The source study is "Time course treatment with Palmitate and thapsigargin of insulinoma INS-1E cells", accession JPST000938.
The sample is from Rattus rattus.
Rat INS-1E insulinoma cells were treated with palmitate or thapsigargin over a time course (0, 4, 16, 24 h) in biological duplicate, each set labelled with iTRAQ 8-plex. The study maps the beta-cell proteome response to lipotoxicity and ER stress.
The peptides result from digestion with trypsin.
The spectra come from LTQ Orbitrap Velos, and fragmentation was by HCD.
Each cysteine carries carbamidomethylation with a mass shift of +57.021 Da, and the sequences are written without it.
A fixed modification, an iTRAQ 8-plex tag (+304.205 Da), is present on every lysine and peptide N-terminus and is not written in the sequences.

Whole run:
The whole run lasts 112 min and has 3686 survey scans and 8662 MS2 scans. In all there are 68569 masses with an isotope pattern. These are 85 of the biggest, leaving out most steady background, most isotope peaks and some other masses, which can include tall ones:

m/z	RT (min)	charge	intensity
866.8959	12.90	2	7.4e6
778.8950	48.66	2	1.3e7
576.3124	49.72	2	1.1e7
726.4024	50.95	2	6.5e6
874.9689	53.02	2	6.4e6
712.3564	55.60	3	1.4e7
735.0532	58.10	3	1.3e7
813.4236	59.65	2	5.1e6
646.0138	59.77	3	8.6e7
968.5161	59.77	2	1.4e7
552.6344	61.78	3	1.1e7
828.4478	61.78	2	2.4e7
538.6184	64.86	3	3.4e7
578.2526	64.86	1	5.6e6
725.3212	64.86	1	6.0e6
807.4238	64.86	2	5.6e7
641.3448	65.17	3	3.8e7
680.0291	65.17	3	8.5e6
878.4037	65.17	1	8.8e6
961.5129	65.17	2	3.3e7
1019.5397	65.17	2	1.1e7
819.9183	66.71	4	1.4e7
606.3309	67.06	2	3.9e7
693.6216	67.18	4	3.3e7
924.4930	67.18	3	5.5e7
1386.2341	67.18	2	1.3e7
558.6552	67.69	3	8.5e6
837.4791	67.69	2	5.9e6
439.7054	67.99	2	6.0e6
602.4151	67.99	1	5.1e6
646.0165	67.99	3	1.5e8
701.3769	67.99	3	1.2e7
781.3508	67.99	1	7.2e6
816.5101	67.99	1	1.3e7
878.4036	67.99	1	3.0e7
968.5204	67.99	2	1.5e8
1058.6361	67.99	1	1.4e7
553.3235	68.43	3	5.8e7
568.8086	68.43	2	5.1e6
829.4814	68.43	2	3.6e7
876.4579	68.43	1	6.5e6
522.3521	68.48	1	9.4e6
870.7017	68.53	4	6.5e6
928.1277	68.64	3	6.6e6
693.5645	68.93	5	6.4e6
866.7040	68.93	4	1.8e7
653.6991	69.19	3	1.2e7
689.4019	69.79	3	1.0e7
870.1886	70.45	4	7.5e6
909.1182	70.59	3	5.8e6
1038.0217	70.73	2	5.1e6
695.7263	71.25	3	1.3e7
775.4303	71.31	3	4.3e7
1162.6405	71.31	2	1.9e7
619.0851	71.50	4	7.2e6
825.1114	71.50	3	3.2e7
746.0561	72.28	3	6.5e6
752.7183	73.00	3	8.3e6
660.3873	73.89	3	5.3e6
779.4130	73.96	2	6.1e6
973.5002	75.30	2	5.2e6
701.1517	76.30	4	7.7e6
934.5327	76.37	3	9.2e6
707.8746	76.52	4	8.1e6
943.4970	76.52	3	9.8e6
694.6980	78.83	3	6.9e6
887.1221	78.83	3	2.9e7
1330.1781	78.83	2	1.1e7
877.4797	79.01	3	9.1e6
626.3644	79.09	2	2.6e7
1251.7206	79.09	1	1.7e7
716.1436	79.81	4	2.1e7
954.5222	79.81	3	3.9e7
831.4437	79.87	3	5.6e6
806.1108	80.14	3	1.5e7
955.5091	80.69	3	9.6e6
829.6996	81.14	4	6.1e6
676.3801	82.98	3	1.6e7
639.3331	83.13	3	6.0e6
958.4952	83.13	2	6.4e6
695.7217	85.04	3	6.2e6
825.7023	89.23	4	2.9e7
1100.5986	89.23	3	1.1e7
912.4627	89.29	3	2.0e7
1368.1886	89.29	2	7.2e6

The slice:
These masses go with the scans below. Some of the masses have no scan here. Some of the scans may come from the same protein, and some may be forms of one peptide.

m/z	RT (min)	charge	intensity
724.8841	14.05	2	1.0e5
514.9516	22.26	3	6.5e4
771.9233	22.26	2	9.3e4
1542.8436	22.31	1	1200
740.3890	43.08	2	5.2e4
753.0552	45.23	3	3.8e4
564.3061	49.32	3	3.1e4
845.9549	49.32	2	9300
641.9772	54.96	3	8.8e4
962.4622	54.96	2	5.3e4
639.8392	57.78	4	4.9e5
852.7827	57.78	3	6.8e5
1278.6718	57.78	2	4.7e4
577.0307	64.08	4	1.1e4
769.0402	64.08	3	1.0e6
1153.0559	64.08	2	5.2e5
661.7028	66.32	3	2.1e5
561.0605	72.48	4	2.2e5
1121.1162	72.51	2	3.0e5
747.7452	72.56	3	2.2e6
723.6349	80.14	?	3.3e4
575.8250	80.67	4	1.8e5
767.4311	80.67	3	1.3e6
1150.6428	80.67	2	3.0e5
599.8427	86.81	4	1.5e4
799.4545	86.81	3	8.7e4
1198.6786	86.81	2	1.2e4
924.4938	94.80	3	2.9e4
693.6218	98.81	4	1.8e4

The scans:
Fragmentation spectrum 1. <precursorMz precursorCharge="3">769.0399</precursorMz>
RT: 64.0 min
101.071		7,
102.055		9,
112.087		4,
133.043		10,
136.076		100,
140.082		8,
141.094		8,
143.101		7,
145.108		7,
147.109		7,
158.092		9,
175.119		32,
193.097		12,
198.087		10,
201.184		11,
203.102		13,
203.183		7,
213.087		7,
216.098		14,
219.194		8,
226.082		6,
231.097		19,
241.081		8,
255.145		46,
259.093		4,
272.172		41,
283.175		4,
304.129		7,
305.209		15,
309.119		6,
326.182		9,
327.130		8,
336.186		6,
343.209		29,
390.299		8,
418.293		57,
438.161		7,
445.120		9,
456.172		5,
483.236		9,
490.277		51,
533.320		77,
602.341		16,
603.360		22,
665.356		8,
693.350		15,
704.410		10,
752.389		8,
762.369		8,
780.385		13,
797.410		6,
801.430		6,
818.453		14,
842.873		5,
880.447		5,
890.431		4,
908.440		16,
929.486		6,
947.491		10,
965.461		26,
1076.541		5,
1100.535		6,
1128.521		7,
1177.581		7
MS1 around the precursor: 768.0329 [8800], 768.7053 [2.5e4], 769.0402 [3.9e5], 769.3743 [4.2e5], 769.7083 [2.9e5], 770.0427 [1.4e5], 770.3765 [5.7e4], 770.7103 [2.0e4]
Potential peptides:
1) LDCSQGYTEENTIFAPR	99%
Protein: RGD1562502 protein (RGD1562502, B2RYV5, Rattus norvegicus)
Assigned peaks: 175.12 is y(1) | 272.17 is y(2) | 343.21 is y(3) | 490.28 is y(4) | 603.36 is y(5) | 704.41 is y(6) | 818.45 is y(7) | 947.49 is y(8) | 1076.54 is y(9) | 1177.58 is y(10) | 418.29 is b(1) | 533.32 is b(2) | 693.35 is b(3) | 780.39 is b(4) | 908.44 is b(5) | 965.46 is b(6) | 1128.52 is b(7) | 158.09 is y(1)-NH3 | 255.15 is y(2)-NH3 | 326.18 is y(3)-NH3 | 801.43 is y(7)-NH3 | 929.49 is y(8)-H2O | 762.37 is b(4)-H2O | 890.43 is b(5)-H2O | 390.30 is a(1) | 665.36 is a(3) | 752.39 is a(4) | 880.45 is a(5) | 1100.54 is a(7) | 198.09 is internal-SQ-H2O | 203.10 is internal-TE-CO | 213.09 is internal-TE-H2O | 216.10 is internal-SQ | 231.10 is internal-TE | 241.08 is internal-EE-H2O | 259.09 is internal-EE | 101.07 is Imm-Q | 102.06 is Imm-E | 112.09 is Imm-R-NH3 | 133.04 is Imm-C(cam) | 136.08 is Imm-Y | 305.21 is whole tag

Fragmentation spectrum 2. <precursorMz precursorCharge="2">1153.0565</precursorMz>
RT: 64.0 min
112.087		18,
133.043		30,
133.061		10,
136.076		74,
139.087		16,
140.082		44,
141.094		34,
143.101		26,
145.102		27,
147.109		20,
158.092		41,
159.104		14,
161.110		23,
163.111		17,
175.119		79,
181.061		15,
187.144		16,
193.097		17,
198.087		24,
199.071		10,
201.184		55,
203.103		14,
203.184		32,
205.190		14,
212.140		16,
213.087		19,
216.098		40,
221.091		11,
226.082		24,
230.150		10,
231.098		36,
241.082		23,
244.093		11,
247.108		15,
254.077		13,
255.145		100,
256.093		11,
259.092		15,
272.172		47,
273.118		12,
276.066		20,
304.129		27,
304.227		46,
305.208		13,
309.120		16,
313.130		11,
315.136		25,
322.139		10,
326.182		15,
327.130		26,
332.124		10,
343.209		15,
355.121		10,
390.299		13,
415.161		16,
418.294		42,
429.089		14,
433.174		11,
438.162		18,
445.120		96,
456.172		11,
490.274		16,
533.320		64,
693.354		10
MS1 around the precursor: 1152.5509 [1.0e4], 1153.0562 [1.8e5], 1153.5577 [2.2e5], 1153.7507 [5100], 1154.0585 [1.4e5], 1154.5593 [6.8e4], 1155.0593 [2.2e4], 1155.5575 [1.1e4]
The same neutral mass as scan 1, in a different charge state and at about the same time. The peaks in common include scan 1's b(1), b(2), b(3), y(1), y(2), y(3) and y(4).
Potential peptides:
1) LDCSQGYTEENTIFAPR	90%
Protein: RGD1562502 protein (RGD1562502, B2RYV5, Rattus norvegicus)
Assigned peaks: 175.12 is y(1) | 272.17 is y(2) | 343.21 is y(3) | 490.27 is y(4) | 418.29 is b(1) | 533.32 is b(2) | 693.35 is b(3) | 158.09 is y(1)-NH3 | 255.15 is y(2)-NH3 | 326.18 is y(3)-NH3 | 390.30 is a(1) | 273.12 is internal-SQG | 304.13 is internal-GYT-H2O | 322.14 is internal-GYT | 112.09 is Imm-R-NH3 | 133.04 is Imm-C(cam) | 136.08 is Imm-Y | 305.21 is whole tag

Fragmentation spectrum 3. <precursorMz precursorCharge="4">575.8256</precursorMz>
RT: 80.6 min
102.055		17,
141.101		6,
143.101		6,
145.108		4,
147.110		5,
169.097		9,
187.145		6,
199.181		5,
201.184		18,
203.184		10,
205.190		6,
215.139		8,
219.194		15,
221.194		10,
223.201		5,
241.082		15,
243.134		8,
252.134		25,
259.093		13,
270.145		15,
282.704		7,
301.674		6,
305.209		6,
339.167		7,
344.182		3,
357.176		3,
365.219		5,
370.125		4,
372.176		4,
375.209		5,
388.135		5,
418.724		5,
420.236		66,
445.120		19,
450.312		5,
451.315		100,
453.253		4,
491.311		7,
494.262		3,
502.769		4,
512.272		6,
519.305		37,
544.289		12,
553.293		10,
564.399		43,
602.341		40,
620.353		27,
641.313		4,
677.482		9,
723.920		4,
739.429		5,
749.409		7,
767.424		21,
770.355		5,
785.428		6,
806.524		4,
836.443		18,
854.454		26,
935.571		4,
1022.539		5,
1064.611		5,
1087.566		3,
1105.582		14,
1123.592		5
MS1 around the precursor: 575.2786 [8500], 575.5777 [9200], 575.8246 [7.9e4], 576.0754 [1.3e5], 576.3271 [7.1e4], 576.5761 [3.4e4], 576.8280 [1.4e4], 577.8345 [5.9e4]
Potential peptides:
1) DVTFSPATIEEELIK	99%
Protein: Mesencephalic astrocyte-derived neurotrophic factor (Manf, P0C5H9, Rattus norvegicus)
Assigned peaks: 451.32 is y(1) | 564.40 is y(2) | 282.70 is y(2)++ | 677.48 is y(3) | 806.52 is y(4) | 935.57 is y(5) | 1064.61 is y(6) | 723.92 is y(10)++ | 420.24 is b(1) | 519.31 is b(2) | 620.35 is b(3) | 767.42 is b(4) | 854.45 is b(5) | 1022.54 is b(7) | 1123.59 is b(8) | 602.34 is b(3)-H2O | 749.41 is b(4)-H2O | 836.44 is b(5)-H2O | 1105.58 is b(8)-H2O | 491.31 is a(2) | 739.43 is a(4) | 141.10 is internal-PA-CO | 169.10 is internal-PA | 187.15 is internal-TI-CO | 215.14 is internal-TI | 241.08 is internal-EE-H2O | 243.13 is internal-IE | 252.13 is internal-PAT-H2O | 259.09 is internal-EE | 270.15 is internal-PAT | 344.18 is internal-TIE | 357.18 is internal-SPAT | 370.13 is internal-EEE-H2O | 372.18 is internal-IEE | 388.14 is internal-EEE | 512.27 is internal-PATIE | 641.31 is internal-PATIEE | 102.06 is Imm-E | 305.21 is whole tag

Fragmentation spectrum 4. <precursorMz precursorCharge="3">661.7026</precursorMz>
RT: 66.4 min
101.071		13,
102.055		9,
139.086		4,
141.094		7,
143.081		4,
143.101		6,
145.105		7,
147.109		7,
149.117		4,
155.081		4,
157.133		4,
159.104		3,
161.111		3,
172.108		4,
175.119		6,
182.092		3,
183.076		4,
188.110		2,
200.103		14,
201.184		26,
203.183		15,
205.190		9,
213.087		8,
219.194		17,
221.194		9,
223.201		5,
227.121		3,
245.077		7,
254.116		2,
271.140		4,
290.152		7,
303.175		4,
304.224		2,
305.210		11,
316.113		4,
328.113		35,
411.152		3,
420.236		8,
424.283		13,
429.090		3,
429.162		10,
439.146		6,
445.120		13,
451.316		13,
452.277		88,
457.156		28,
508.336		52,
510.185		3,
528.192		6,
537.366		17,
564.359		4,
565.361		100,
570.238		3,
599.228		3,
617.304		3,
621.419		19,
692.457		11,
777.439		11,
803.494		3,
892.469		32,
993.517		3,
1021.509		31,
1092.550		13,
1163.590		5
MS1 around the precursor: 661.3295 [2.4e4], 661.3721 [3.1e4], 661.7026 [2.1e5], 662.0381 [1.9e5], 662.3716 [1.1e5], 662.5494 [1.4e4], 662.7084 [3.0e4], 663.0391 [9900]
Potential peptides:
1) FLPDDEAAQALGK	99%
Protein: Cullin-9 (Cul9, A0A0G2K652, Rattus norvegicus)
Assigned peaks: 451.32 is y(1) | 508.34 is y(2) | 621.42 is y(3) | 692.46 is y(4) | 452.28 is b(1) | 565.36 is b(2) | 777.44 is b(4) | 892.47 is b(5) | 1021.51 is b(6) | 1092.55 is b(7) | 1163.59 is b(8) | 803.49 is y(5)-NH3 | 424.28 is a(1) | 537.37 is a(2) | 993.52 is a(6) | 143.08 is internal-AA | 172.11 is internal-AQ-CO | 200.10 is internal-AQ | 213.09 is internal-PD | 245.08 is internal-DE | 271.14 is internal-AAQ | 316.11 is internal-DEA | 328.11 is internal-PDD | 457.16 is internal-PDDE | 528.19 is internal-PDDEA | 599.23 is internal-PDDEAA | 101.07 is Imm-Q | 102.06 is Imm-E | 305.21 is whole tag

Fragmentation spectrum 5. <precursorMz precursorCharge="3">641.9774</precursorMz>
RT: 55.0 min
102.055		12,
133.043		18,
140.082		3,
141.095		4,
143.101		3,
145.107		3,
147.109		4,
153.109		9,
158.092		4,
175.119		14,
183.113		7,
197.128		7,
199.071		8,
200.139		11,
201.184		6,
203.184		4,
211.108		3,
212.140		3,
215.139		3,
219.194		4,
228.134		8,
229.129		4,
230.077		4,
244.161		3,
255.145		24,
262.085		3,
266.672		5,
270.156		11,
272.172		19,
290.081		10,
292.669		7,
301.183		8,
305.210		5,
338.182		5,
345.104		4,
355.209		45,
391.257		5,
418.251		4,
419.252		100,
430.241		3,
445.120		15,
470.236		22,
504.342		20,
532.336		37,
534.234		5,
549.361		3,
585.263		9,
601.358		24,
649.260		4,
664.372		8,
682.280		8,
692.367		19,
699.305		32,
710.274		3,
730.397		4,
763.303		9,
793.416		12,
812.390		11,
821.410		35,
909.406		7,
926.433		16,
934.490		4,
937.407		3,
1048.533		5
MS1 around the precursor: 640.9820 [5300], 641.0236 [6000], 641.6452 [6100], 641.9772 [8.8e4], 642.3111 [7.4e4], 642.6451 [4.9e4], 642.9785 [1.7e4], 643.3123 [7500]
Potential peptides:
1) NLCEININDDM[Oxidation]PR	99%
Protein: WD repeat-containing protein 91 (Wdr91, B2RYI0, Rattus norvegicus)
Assigned peaks: 175.12 is y(1) | 272.17 is y(2) | 534.23 is y(4) | 649.26 is y(5) | 763.30 is y(6) | 419.25 is b(1) | 532.34 is b(2) | 692.37 is b(3) | 821.41 is b(4) | 934.49 is b(5) | 1048.53 is b(6) | 158.09 is y(1)-NH3 | 255.15 is y(2)-NH3 | 355.21 is y(3)-CH4SO | 470.24 is y(4)-CH4SO | 585.26 is y(5)-CH4SO | 699.31 is y(6)-CH4SO | 812.39 is y(7)-CH4SO | 926.43 is y(8)-CH4SO | 391.26 is a(1) | 504.34 is a(2) | 664.37 is a(3) | 793.42 is a(4) | 200.14 is internal-IN-CO | 228.13 is internal-IN | 230.08 is internal-ND | 262.09 is internal-CE-CO | 290.08 is internal-CE | 345.10 is internal-NDD | 102.06 is Imm-E | 133.04 is Imm-C(cam) | 305.21 is whole tag

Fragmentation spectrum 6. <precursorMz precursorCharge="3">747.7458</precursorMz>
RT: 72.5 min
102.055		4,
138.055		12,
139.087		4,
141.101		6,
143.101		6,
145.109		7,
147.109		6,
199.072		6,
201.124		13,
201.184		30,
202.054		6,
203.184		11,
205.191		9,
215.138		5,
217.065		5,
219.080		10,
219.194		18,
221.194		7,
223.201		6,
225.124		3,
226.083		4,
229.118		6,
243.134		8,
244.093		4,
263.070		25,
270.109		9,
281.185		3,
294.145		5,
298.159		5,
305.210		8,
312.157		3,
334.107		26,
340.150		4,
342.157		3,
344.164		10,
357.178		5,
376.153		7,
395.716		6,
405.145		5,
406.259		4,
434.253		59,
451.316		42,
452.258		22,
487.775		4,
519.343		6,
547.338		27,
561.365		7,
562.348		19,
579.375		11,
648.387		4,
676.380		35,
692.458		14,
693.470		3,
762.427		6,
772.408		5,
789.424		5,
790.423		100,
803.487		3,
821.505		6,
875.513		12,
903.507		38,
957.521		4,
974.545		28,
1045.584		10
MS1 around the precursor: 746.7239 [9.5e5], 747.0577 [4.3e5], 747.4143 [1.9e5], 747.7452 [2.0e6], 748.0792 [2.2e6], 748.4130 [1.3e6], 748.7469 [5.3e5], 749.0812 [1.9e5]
Potential peptides:
1) ELENLAAM[Oxidation]DLELQK	99%
Protein: Secretogranin-1 (Chgb, O35314, Rattus norvegicus)
Assigned peaks: 451.32 is y(1) | 579.38 is y(2) | 692.46 is y(3) | 821.51 is y(4) | 434.25 is b(1) | 547.34 is b(2) | 676.38 is b(3) | 790.42 is b(4) | 903.51 is b(5) | 974.55 is b(6) | 1045.58 is b(7) | 561.37 is y(2)-H2O | 562.35 is y(2)-NH3 | 803.49 is y(4)-H2O | 772.41 is b(4)-H2O | 957.52 is b(6)-NH3 | 406.26 is a(1) | 519.34 is a(2) | 648.39 is a(3) | 762.43 is a(4) | 875.51 is a(5) | 201.12 is internal-DL-CO | 215.14 is internal-LE-CO | 219.08 is internal-AM[Oxidation] | 225.12 is internal-LE-H2O | 226.08 is internal-EN-H2O | 229.12 is internal-DL | 243.13 is internal-LE | 244.09 is internal-EN | 263.07 is internal-M[Oxidation]D | 334.11 is internal-AM[Oxidation]D | 357.18 is internal-LEN | 376.15 is internal-M[Oxidation]DL | 405.15 is internal-AAM[Oxidation]D | 102.06 is Imm-E | 305.21 is whole tag | 693.47 is y(3) isotope

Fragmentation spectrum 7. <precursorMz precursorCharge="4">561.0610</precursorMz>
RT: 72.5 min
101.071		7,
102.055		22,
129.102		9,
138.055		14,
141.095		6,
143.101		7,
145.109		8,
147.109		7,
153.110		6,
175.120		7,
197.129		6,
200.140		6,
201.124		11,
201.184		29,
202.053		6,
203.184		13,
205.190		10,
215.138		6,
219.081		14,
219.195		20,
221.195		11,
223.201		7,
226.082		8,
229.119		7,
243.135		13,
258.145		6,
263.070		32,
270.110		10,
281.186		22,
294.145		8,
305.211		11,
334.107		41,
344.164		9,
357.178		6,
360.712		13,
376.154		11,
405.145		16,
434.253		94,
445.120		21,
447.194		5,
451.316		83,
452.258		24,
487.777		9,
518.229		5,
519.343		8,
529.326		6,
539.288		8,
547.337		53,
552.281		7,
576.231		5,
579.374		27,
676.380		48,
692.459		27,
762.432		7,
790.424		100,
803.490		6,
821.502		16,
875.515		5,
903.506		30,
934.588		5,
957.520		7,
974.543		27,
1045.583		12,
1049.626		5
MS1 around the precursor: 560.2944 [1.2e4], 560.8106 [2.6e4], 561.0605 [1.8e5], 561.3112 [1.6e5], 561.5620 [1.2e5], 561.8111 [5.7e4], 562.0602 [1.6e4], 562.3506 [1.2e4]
Same neutral mass as scan 6, in a different charge state and at about the same time. Recurring here: scan 6's b(4), b(5), b(6), b(7), y(1), y(2), y(3) and y(4).
Potential peptides:
1) ELENLAAM[Oxidation]DLELQK	99%
Protein: Secretogranin-1 (Chgb, O35314, Rattus norvegicus)
Assigned peaks: 451.32 is y(1) | 579.37 is y(2) | 692.46 is y(3) | 821.50 is y(4) | 934.59 is y(5) | 434.25 is b(1) | 547.34 is b(2) | 676.38 is b(3) | 790.42 is b(4) | 903.51 is b(5) | 974.54 is b(6) | 1045.58 is b(7) | 803.49 is y(4)-H2O | 529.33 is b(2)-H2O | 957.52 is b(6)-NH3 | 519.34 is a(2) | 762.43 is a(4) | 875.52 is a(5) | 201.12 is internal-DL-CO | 215.14 is internal-LE-CO | 219.08 is internal-AM[Oxidation] | 229.12 is internal-DL | 243.14 is internal-LE | 263.07 is internal-M[Oxidation]D | 334.11 is internal-AM[Oxidation]D | 357.18 is internal-LEN | 376.15 is internal-M[Oxidation]DL | 405.15 is internal-AAM[Oxidation]D | 447.19 is internal-AM[Oxidation]DL | 101.07 is Imm-Q | 102.06 is Imm-E | 305.21 is whole tag

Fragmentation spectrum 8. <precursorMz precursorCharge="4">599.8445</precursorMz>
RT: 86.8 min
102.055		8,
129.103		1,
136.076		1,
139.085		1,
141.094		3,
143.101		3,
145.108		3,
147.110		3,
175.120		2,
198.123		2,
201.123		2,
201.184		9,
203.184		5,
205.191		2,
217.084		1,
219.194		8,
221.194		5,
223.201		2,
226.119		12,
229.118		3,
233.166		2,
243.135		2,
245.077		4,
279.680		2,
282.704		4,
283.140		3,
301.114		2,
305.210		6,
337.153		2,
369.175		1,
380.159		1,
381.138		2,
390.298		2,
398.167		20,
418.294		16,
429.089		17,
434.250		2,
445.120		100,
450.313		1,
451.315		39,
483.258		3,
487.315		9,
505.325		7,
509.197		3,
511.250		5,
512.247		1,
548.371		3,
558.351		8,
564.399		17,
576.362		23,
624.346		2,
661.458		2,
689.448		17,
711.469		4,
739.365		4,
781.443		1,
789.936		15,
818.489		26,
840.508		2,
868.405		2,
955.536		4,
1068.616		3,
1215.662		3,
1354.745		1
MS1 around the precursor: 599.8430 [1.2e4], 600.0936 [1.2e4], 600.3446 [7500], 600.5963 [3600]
Potential peptides:
1) ISALEPQGDILDEFLK	99%
Protein: Katanin interacting protein (Katnip, F1LX85, Rattus norvegicus)
Assigned peaks: 451.32 is y(1) | 564.40 is y(2) | 282.70 is y(2)++ | 711.47 is y(3) | 840.51 is y(4) | 955.54 is y(5) | 1068.62 is y(6) | 789.94 is y(11)++ | 418.29 is b(1) | 505.33 is b(2) | 576.36 is b(3) | 689.45 is b(4) | 818.49 is b(5) | 487.32 is b(2)-H2O | 558.35 is b(3)-H2O | 390.30 is a(1) | 548.37 is a(3) | 661.46 is a(4) | 198.12 is internal-PQ-CO | 201.12 is internal-DI-CO | 217.08 is internal-DE-CO | 226.12 is internal-PQ | 229.12 is internal-DI | 243.14 is internal-LE | 245.08 is internal-DE | 283.14 is internal-PQG | 301.11 is internal-QGD | 398.17 is internal-PQGD | 511.25 is internal-PQGDI | 102.06 is Imm-E | 305.21 is whole tag | 512.25 is internal-PQGDI isotope

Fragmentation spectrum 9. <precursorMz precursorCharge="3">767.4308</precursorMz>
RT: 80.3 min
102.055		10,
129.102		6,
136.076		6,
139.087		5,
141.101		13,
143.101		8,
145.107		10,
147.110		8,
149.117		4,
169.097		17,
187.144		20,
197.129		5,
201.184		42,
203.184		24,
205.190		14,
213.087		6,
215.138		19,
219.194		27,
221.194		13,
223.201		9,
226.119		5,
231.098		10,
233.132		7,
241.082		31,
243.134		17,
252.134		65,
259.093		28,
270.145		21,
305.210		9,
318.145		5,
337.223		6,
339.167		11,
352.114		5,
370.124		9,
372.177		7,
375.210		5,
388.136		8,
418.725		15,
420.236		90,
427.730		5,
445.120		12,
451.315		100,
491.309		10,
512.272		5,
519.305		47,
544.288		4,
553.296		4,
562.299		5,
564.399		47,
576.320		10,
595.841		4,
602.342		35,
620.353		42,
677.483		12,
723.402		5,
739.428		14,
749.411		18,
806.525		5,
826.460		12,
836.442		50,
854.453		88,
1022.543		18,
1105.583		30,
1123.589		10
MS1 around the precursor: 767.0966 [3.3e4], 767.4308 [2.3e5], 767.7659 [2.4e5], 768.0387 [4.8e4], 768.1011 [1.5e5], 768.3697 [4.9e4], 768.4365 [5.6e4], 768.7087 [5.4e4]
The same neutral mass as scan 3, at another charge and at about the same time. The peaks in common include that scan's b(3), b(5), b(7), b(8), y(1), y(2), y(3) and y(4).
Potential peptides:
1) DVTFSPATIEEELIK	99%
Protein: Mesencephalic astrocyte-derived neurotrophic factor (Manf, P0C5H9, Rattus norvegicus)
Assigned peaks: 451.32 is y(1) | 564.40 is y(2) | 677.48 is y(3) | 806.53 is y(4) | 420.24 is b(1) | 519.31 is b(2) | 620.35 is b(3) | 854.45 is b(5) | 1022.54 is b(7) | 1123.59 is b(8) | 602.34 is b(3)-H2O | 749.41 is b(4)-H2O | 836.44 is b(5)-H2O | 1105.58 is b(8)-H2O | 491.31 is a(2) | 826.46 is a(5) | 141.10 is internal-PA-CO | 169.10 is internal-PA | 187.14 is internal-TI-CO | 197.13 is internal-TI-H2O | 215.14 is internal-TI | 231.10 is internal-EE-CO | 241.08 is internal-EE-H2O | 243.13 is internal-IE | 252.13 is internal-PAT-H2O | 259.09 is internal-EE | 270.15 is internal-PAT | 370.12 is internal-EEE-H2O | 372.18 is internal-IEE | 388.14 is internal-EEE | 512.27 is internal-PATIE | 102.06 is Imm-E | 305.21 is whole tag

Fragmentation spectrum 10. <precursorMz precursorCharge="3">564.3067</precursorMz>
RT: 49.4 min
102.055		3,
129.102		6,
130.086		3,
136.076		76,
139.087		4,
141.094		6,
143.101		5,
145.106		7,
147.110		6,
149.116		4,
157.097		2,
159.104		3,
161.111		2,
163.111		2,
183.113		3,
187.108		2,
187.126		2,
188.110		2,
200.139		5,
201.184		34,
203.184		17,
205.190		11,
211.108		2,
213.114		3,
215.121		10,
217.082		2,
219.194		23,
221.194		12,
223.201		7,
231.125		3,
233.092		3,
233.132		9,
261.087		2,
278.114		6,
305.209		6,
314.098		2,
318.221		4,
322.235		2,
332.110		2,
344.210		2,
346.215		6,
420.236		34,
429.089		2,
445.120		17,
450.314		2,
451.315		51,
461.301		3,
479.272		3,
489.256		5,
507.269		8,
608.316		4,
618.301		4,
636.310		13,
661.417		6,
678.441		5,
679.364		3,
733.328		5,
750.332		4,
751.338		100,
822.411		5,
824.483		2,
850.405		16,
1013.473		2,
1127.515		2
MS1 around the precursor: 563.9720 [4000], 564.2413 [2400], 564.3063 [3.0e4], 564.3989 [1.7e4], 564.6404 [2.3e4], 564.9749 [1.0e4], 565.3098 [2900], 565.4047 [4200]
Potential peptides:
1) DSEDVYNLK	99%
Protein: Carboxymethylenebutenolidase homolog (Cmbl, Q7TP52, Rattus norvegicus)
Assigned peaks: 451.32 is y(1) | 678.44 is y(3) | 420.24 is b(1) | 507.27 is b(2) | 636.31 is b(3) | 751.34 is b(4) | 850.41 is b(5) | 1013.47 is b(6) | 1127.52 is b(7) | 661.42 is y(3)-NH3 | 824.48 is y(4)-NH3 | 489.26 is b(2)-H2O | 618.30 is b(3)-H2O | 733.33 is b(4)-H2O | 479.27 is a(2) | 608.32 is a(3) | 822.41 is a(5) | 217.08 is internal-SE | 278.11 is internal-YN | 314.10 is internal-SED-H2O | 332.11 is internal-SED | 102.06 is Imm-E | 136.08 is Imm-Y | 305.21 is whole tag

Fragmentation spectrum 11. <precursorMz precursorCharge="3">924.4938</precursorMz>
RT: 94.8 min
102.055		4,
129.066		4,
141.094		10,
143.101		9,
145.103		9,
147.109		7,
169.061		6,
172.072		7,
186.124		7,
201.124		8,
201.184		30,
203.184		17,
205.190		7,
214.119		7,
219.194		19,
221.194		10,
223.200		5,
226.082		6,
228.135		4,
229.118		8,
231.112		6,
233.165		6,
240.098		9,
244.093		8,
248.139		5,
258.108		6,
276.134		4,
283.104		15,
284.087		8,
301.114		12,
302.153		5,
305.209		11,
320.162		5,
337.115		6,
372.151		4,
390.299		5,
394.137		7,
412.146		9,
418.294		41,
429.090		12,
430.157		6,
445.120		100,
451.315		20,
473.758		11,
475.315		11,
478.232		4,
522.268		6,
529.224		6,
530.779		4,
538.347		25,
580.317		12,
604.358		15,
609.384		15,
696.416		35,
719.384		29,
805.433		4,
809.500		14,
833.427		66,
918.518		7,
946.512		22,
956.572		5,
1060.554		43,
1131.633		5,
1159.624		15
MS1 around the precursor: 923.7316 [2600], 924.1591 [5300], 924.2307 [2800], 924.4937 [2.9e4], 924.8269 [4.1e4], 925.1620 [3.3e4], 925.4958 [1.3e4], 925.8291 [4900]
Potential peptides:
1) LGEDNINVVEGNEQFISASK	99%
Protein: Serine protease 1 (PRSS1, P00760, Bos taurus), a common contaminant
Assigned peaks: 451.32 is y(1) | 538.35 is y(2) | 609.38 is y(3) | 696.42 is y(4) | 809.50 is y(5) | 956.57 is y(6) | 418.29 is b(1) | 475.32 is b(2) | 604.36 is b(3) | 719.38 is b(4) | 833.43 is b(5) | 946.51 is b(6) | 1060.55 is b(7) | 1159.62 is b(8) | 390.30 is a(1) | 805.43 is a(5) | 918.52 is a(6) | 1131.63 is a(8) | 172.07 is internal-GN | 186.12 is internal-NV-CO | 201.12 is internal-IS | 214.12 is internal-NV | 226.08 is internal-NE-H2O | 228.14 is internal-NI | 229.12 is internal-VE | 240.10 is internal-EQ-H2O | 244.09 is internal-NE | 248.14 is internal-QF-CO | 258.11 is internal-EQ | 276.13 is internal-QF | 283.10 is internal-EGN-H2O | 301.11 is internal-EGN | 372.15 is internal-NEQ | 430.16 is internal-EGNE | 102.06 is Imm-E | 305.21 is whole tag

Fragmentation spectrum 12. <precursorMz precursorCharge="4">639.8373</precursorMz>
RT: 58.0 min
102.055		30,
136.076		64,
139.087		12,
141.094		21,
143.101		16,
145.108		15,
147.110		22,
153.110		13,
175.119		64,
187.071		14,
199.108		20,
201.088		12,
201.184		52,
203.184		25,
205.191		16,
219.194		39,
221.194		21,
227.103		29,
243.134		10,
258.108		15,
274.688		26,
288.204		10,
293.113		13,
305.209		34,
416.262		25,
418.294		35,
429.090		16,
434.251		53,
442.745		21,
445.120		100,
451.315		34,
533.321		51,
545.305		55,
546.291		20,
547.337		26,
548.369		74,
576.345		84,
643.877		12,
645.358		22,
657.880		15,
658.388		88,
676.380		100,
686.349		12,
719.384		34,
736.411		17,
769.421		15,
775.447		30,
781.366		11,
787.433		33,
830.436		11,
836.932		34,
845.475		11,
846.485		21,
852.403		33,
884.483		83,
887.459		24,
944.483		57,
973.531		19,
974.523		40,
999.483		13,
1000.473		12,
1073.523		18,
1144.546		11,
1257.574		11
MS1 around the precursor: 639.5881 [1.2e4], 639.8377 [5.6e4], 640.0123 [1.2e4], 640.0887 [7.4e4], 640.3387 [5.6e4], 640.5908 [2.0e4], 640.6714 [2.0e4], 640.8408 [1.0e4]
Potential peptides:
1) LDADKYENDPELEQIR	99%
Protein: Acireductone dioxygenase (Adi1, Q562C9, Rattus norvegicus)
Assigned peaks: 175.12 is y(1) | 288.20 is y(2) | 416.26 is y(3) | 545.31 is y(4) | 658.39 is y(5) | 787.43 is y(6) | 884.48 is y(7) | 442.75 is y(7)++ | 418.29 is b(1) | 533.32 is b(2) | 719.38 is b(4) | 576.35 is b(5)++ | 657.88 is b(6)++ | 836.93 is b(9)++ | 769.42 is y(6)-H2O | 102.06 is Imm-E | 136.08 is Imm-Y | 305.21 is whole tag

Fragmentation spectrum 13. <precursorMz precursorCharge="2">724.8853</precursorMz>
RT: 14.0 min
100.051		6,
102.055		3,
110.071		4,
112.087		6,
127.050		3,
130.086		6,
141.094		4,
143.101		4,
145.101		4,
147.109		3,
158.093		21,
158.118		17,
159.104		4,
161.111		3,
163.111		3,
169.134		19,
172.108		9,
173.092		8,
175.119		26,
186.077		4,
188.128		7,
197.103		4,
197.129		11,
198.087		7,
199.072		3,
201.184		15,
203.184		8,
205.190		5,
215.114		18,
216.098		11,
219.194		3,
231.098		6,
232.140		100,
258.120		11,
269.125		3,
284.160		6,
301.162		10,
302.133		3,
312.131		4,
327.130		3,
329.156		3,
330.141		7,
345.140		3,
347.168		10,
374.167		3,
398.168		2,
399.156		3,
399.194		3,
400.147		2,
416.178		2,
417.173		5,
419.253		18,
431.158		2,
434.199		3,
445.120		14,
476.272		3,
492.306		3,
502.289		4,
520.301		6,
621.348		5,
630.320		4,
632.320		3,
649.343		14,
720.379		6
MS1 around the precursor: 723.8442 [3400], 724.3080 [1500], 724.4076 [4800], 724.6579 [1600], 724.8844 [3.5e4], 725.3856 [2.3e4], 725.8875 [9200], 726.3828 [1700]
Potential peptides:
1) NTEAVPVSN[Deamidated]GR	99%
Protein: Peroxisomal ATPase PEX1 (Pex1, D3ZZB2, Rattus norvegicus)
Assigned peaks: 175.12 is y(1) | 232.14 is y(2) | 347.17 is y(3) | 434.20 is y(4) | 630.32 is y(6) | 419.25 is b(1) | 520.30 is b(2) | 649.34 is b(3) | 720.38 is b(4) | 158.09 is y(1)-NH3 | 215.11 is y(2)-NH3 | 329.16 is y(3)-H2O | 330.14 is y(3)-NH3 | 417.17 is y(4)-NH3 | 502.29 is b(2)-H2O | 632.32 is b(3)-NH3 | 492.31 is a(2) | 621.35 is a(3) | 169.13 is internal-VP-CO | 197.13 is internal-VP | 231.10 is internal-TE | 284.16 is internal-PVS | 302.13 is internal-TEA | 102.06 is Imm-E | 112.09 is Imm-R-NH3

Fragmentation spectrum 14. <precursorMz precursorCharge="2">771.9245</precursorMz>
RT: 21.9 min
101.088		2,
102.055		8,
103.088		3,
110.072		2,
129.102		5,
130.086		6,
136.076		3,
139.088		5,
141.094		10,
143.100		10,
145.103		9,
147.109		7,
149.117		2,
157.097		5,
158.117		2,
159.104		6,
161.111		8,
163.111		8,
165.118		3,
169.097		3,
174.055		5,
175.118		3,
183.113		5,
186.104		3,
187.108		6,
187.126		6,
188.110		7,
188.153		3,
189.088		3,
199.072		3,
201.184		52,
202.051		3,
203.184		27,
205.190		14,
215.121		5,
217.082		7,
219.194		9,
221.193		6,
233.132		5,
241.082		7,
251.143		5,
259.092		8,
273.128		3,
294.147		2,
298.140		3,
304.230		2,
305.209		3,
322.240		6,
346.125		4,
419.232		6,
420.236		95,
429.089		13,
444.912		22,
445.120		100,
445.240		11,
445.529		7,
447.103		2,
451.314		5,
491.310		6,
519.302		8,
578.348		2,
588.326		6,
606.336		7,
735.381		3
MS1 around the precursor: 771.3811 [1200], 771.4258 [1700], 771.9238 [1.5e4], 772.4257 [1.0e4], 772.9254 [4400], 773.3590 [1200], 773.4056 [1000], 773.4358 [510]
Potential peptides:
1) DVSEEEVK	99%
Protein: Peroxisomal ATPase PEX1 (Pex1, D3ZZB2, Rattus norvegicus)
Assigned peaks: 451.31 is y(1) | 420.24 is b(1) | 519.30 is b(2) | 606.34 is b(3) | 735.38 is b(4) | 588.33 is b(3)-H2O | 491.31 is a(2) | 578.35 is a(3) | 346.13 is internal-SEE | 102.06 is Imm-E | 305.21 is whole tag

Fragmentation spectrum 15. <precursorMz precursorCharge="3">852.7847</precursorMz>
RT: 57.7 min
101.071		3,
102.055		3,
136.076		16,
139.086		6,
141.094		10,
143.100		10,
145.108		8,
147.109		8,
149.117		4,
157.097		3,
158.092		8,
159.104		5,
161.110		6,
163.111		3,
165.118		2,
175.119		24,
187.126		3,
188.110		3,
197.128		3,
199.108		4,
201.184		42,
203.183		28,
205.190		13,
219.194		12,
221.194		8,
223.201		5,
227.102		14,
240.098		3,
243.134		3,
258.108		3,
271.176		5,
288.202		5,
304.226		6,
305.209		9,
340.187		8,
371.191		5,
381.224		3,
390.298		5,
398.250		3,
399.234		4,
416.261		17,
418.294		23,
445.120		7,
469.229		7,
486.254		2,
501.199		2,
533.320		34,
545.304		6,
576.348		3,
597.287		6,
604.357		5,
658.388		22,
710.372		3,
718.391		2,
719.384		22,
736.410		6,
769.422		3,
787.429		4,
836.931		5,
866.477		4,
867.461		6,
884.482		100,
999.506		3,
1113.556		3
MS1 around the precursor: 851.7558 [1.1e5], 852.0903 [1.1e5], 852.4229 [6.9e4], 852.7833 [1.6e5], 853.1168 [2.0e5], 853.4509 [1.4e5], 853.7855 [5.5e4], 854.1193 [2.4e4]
Same neutral mass as scan 12, at another charge and at about the same time. The peaks in common include that scan's b(9)++, y(1), y(2), y(3), y(4), y(5), y(6) and y(7).
Potential peptides:
1) LDADKYENDPELEQIR	99%
Protein: Acireductone dioxygenase (Adi1, Q562C9, Rattus norvegicus)
Assigned peaks: 175.12 is y(1) | 288.20 is y(2) | 416.26 is y(3) | 545.30 is y(4) | 658.39 is y(5) | 787.43 is y(6) | 884.48 is y(7) | 999.51 is y(8) | 1113.56 is y(9) | 418.29 is b(1) | 533.32 is b(2) | 604.36 is b(3) | 719.38 is b(4) | 576.35 is b(5)++ | 836.93 is b(9)++ | 158.09 is y(1)-NH3 | 271.18 is y(2)-NH3 | 398.25 is y(3)-H2O | 399.23 is y(3)-NH3 | 769.42 is y(6)-H2O | 866.48 is y(7)-H2O | 867.46 is y(7)-NH3 | 390.30 is a(1) | 199.11 is internal-PE-CO | 227.10 is internal-PE | 240.10 is internal-EQ-H2O | 243.13 is internal-EL | 258.11 is internal-EQ | 340.19 is internal-PEL | 371.19 is internal-LEQ | 469.23 is internal-PELE | 597.29 is internal-PELEQ | 710.37 is internal-PELEQI | 101.07 is Imm-Q | 102.06 is Imm-E | 136.08 is Imm-Y | 305.21 is whole tag

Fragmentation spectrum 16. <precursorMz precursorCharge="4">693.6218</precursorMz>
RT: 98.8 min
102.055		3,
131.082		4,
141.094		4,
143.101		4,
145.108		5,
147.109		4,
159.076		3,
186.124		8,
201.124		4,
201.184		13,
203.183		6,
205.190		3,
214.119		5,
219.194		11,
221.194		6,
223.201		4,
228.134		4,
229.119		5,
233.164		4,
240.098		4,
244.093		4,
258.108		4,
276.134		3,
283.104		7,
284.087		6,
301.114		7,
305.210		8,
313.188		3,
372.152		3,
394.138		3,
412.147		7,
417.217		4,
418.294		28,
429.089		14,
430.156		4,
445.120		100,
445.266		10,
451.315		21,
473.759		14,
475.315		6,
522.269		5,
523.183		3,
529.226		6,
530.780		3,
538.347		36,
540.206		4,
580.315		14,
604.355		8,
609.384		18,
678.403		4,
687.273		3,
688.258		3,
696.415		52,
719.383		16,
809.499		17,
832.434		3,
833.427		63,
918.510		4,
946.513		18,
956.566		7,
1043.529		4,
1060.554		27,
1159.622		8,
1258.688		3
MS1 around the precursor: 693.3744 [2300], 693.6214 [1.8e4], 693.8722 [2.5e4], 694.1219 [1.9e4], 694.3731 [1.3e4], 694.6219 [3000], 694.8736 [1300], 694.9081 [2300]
Same neutral mass as scan 11, in a different charge state, but 4 min later. The peaks in common include that scan's b(7), b(8), y(1), y(2), y(3), y(4), y(5) and y(6).
Potential peptides:
1) LGEDNINVVEGNEQFISASK	99%
Protein: Serine protease 1 (PRSS1, P00760, Bos taurus), a common contaminant
Assigned peaks: 451.32 is y(1) | 538.35 is y(2) | 609.38 is y(3) | 696.42 is y(4) | 809.50 is y(5) | 956.57 is y(6) | 418.29 is b(1) | 475.32 is b(2) | 604.36 is b(3) | 719.38 is b(4) | 833.43 is b(5) | 946.51 is b(6) | 1060.55 is b(7) | 1159.62 is b(8) | 1258.69 is b(9) | 678.40 is y(4)-H2O | 1043.53 is b(7)-NH3 | 918.51 is a(6) | 131.08 is internal-SA-CO | 159.08 is internal-SA | 186.12 is internal-NV-CO | 201.12 is internal-IS | 214.12 is internal-NV | 228.13 is internal-NI | 229.12 is internal-VE | 240.10 is internal-EQ-H2O | 244.09 is internal-NE | 258.11 is internal-EQ | 276.13 is internal-QF | 283.10 is internal-EGN-H2O | 301.11 is internal-EGN | 313.19 is internal-NVV | 372.15 is internal-NEQ | 430.16 is internal-EGNE | 102.06 is Imm-E | 305.21 is whole tag

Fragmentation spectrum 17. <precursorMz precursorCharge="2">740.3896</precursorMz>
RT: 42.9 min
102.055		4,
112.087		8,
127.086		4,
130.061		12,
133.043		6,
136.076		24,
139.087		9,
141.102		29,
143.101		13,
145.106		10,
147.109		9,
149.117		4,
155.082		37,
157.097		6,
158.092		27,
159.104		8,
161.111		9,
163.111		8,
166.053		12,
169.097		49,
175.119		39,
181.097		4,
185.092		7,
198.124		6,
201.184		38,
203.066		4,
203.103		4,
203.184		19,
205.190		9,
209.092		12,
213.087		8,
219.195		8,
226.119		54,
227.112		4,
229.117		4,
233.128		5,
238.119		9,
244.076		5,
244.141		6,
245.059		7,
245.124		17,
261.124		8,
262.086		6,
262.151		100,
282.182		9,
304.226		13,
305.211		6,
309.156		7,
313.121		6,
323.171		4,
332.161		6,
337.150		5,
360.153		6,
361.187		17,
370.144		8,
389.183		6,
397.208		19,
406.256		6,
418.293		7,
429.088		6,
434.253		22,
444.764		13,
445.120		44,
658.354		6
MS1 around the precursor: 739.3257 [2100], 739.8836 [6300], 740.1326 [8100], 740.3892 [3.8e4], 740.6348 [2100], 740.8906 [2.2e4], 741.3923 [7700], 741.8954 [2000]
Potential peptides:
1) EPGAYPALDSR	90%
Protein: Secretogranin-1 (Chgb, O35314, Rattus norvegicus)
Assigned peaks: 175.12 is y(1) | 262.15 is y(2) | 658.35 is y(6) | 434.25 is b(1) | 158.09 is y(1)-NH3 | 244.14 is y(2)-H2O | 245.12 is y(2)-NH3 | 360.15 is y(3)-NH3 | 406.26 is a(1) | 226.12 is internal-PGA | 282.18 is internal-PAL | 332.16 is internal-AYP | 389.18 is internal-PGAY | 397.21 is internal-PALD | 102.06 is Imm-E | 112.09 is Imm-R-NH3 | 136.08 is Imm-Y | 305.21 is whole tag

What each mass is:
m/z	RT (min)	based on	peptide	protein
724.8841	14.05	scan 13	NTEAVPVSN[Deamidated]GR	Pex1
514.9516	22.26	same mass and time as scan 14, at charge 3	DVSEEEVK	Pex1
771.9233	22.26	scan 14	DVSEEEVK	Pex1
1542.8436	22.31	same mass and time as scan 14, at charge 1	DVSEEEVK	Pex1
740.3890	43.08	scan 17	EPGAYPALDSR	Chgb
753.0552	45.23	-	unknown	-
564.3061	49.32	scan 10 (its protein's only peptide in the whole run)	DSEDVYNLK	Cmbl (rests on one peptide)
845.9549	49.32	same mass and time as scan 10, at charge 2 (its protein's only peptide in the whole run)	DSEDVYNLK	Cmbl (rests on one peptide)
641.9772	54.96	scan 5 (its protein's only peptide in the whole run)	NLCEININDDM[Oxidation]PR	Wdr91 (rests on one peptide)
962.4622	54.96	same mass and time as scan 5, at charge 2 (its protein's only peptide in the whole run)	NLCEININDDM[Oxidation]PR	Wdr91 (rests on one peptide)
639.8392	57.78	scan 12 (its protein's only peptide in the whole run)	LDADKYENDPELEQIR	Adi1 (rests on one peptide)
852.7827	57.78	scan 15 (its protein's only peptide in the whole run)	LDADKYENDPELEQIR	Adi1 (rests on one peptide)
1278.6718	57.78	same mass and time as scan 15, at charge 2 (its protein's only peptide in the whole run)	LDADKYENDPELEQIR	Adi1 (rests on one peptide)
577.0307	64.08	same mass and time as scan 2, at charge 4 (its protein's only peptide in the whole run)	LDCSQGYTEENTIFAPR	RGD1562502 protein (B2RYV5) (rests on one peptide)
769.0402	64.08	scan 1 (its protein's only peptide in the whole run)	LDCSQGYTEENTIFAPR	RGD1562502 protein (B2RYV5) (rests on one peptide)
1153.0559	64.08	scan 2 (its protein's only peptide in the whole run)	LDCSQGYTEENTIFAPR	RGD1562502 protein (B2RYV5) (rests on one peptide)
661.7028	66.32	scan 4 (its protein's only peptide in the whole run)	FLPDDEAAQALGK	Cul9 (rests on one peptide)
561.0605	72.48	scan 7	ELENLAAM[Oxidation]DLELQK	Chgb
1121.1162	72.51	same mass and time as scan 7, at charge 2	ELENLAAM[Oxidation]DLELQK	Chgb
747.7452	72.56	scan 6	ELENLAAM[Oxidation]DLELQK	Chgb
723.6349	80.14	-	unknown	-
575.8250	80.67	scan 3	DVTFSPATIEEELIK	Manf
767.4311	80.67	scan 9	DVTFSPATIEEELIK	Manf
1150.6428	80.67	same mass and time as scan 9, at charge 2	DVTFSPATIEEELIK	Manf
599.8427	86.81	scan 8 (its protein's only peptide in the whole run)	ISALEPQGDILDEFLK	Katnip (rests on one peptide)
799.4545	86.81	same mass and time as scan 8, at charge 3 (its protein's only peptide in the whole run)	ISALEPQGDILDEFLK	Katnip (rests on one peptide)
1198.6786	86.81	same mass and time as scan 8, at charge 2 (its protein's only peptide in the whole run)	ISALEPQGDILDEFLK	Katnip (rests on one peptide)
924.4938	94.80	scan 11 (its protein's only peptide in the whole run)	LGEDNINVVEGNEQFISASK	PRSS1 of Bos taurus, a contaminant (rests on one peptide)
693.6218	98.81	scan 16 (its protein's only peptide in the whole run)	LGEDNINVVEGNEQFISASK	PRSS1 of Bos taurus, a contaminant (rests on one peptide)

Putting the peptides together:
- Scans 6, 7 and 17: 2 peptides of Secretogranin-1 (Chgb, O35314, Rattus norvegicus). These scans cover residues 420-430 and 653-666 of its 675 residues.
- Scans 13 and 14: 2 peptides of Peroxisomal ATPase PEX1 (Pex1, D3ZZB2, Rattus norvegicus). These scans cover residues 221-231 and 455-462 of its 1292 residues.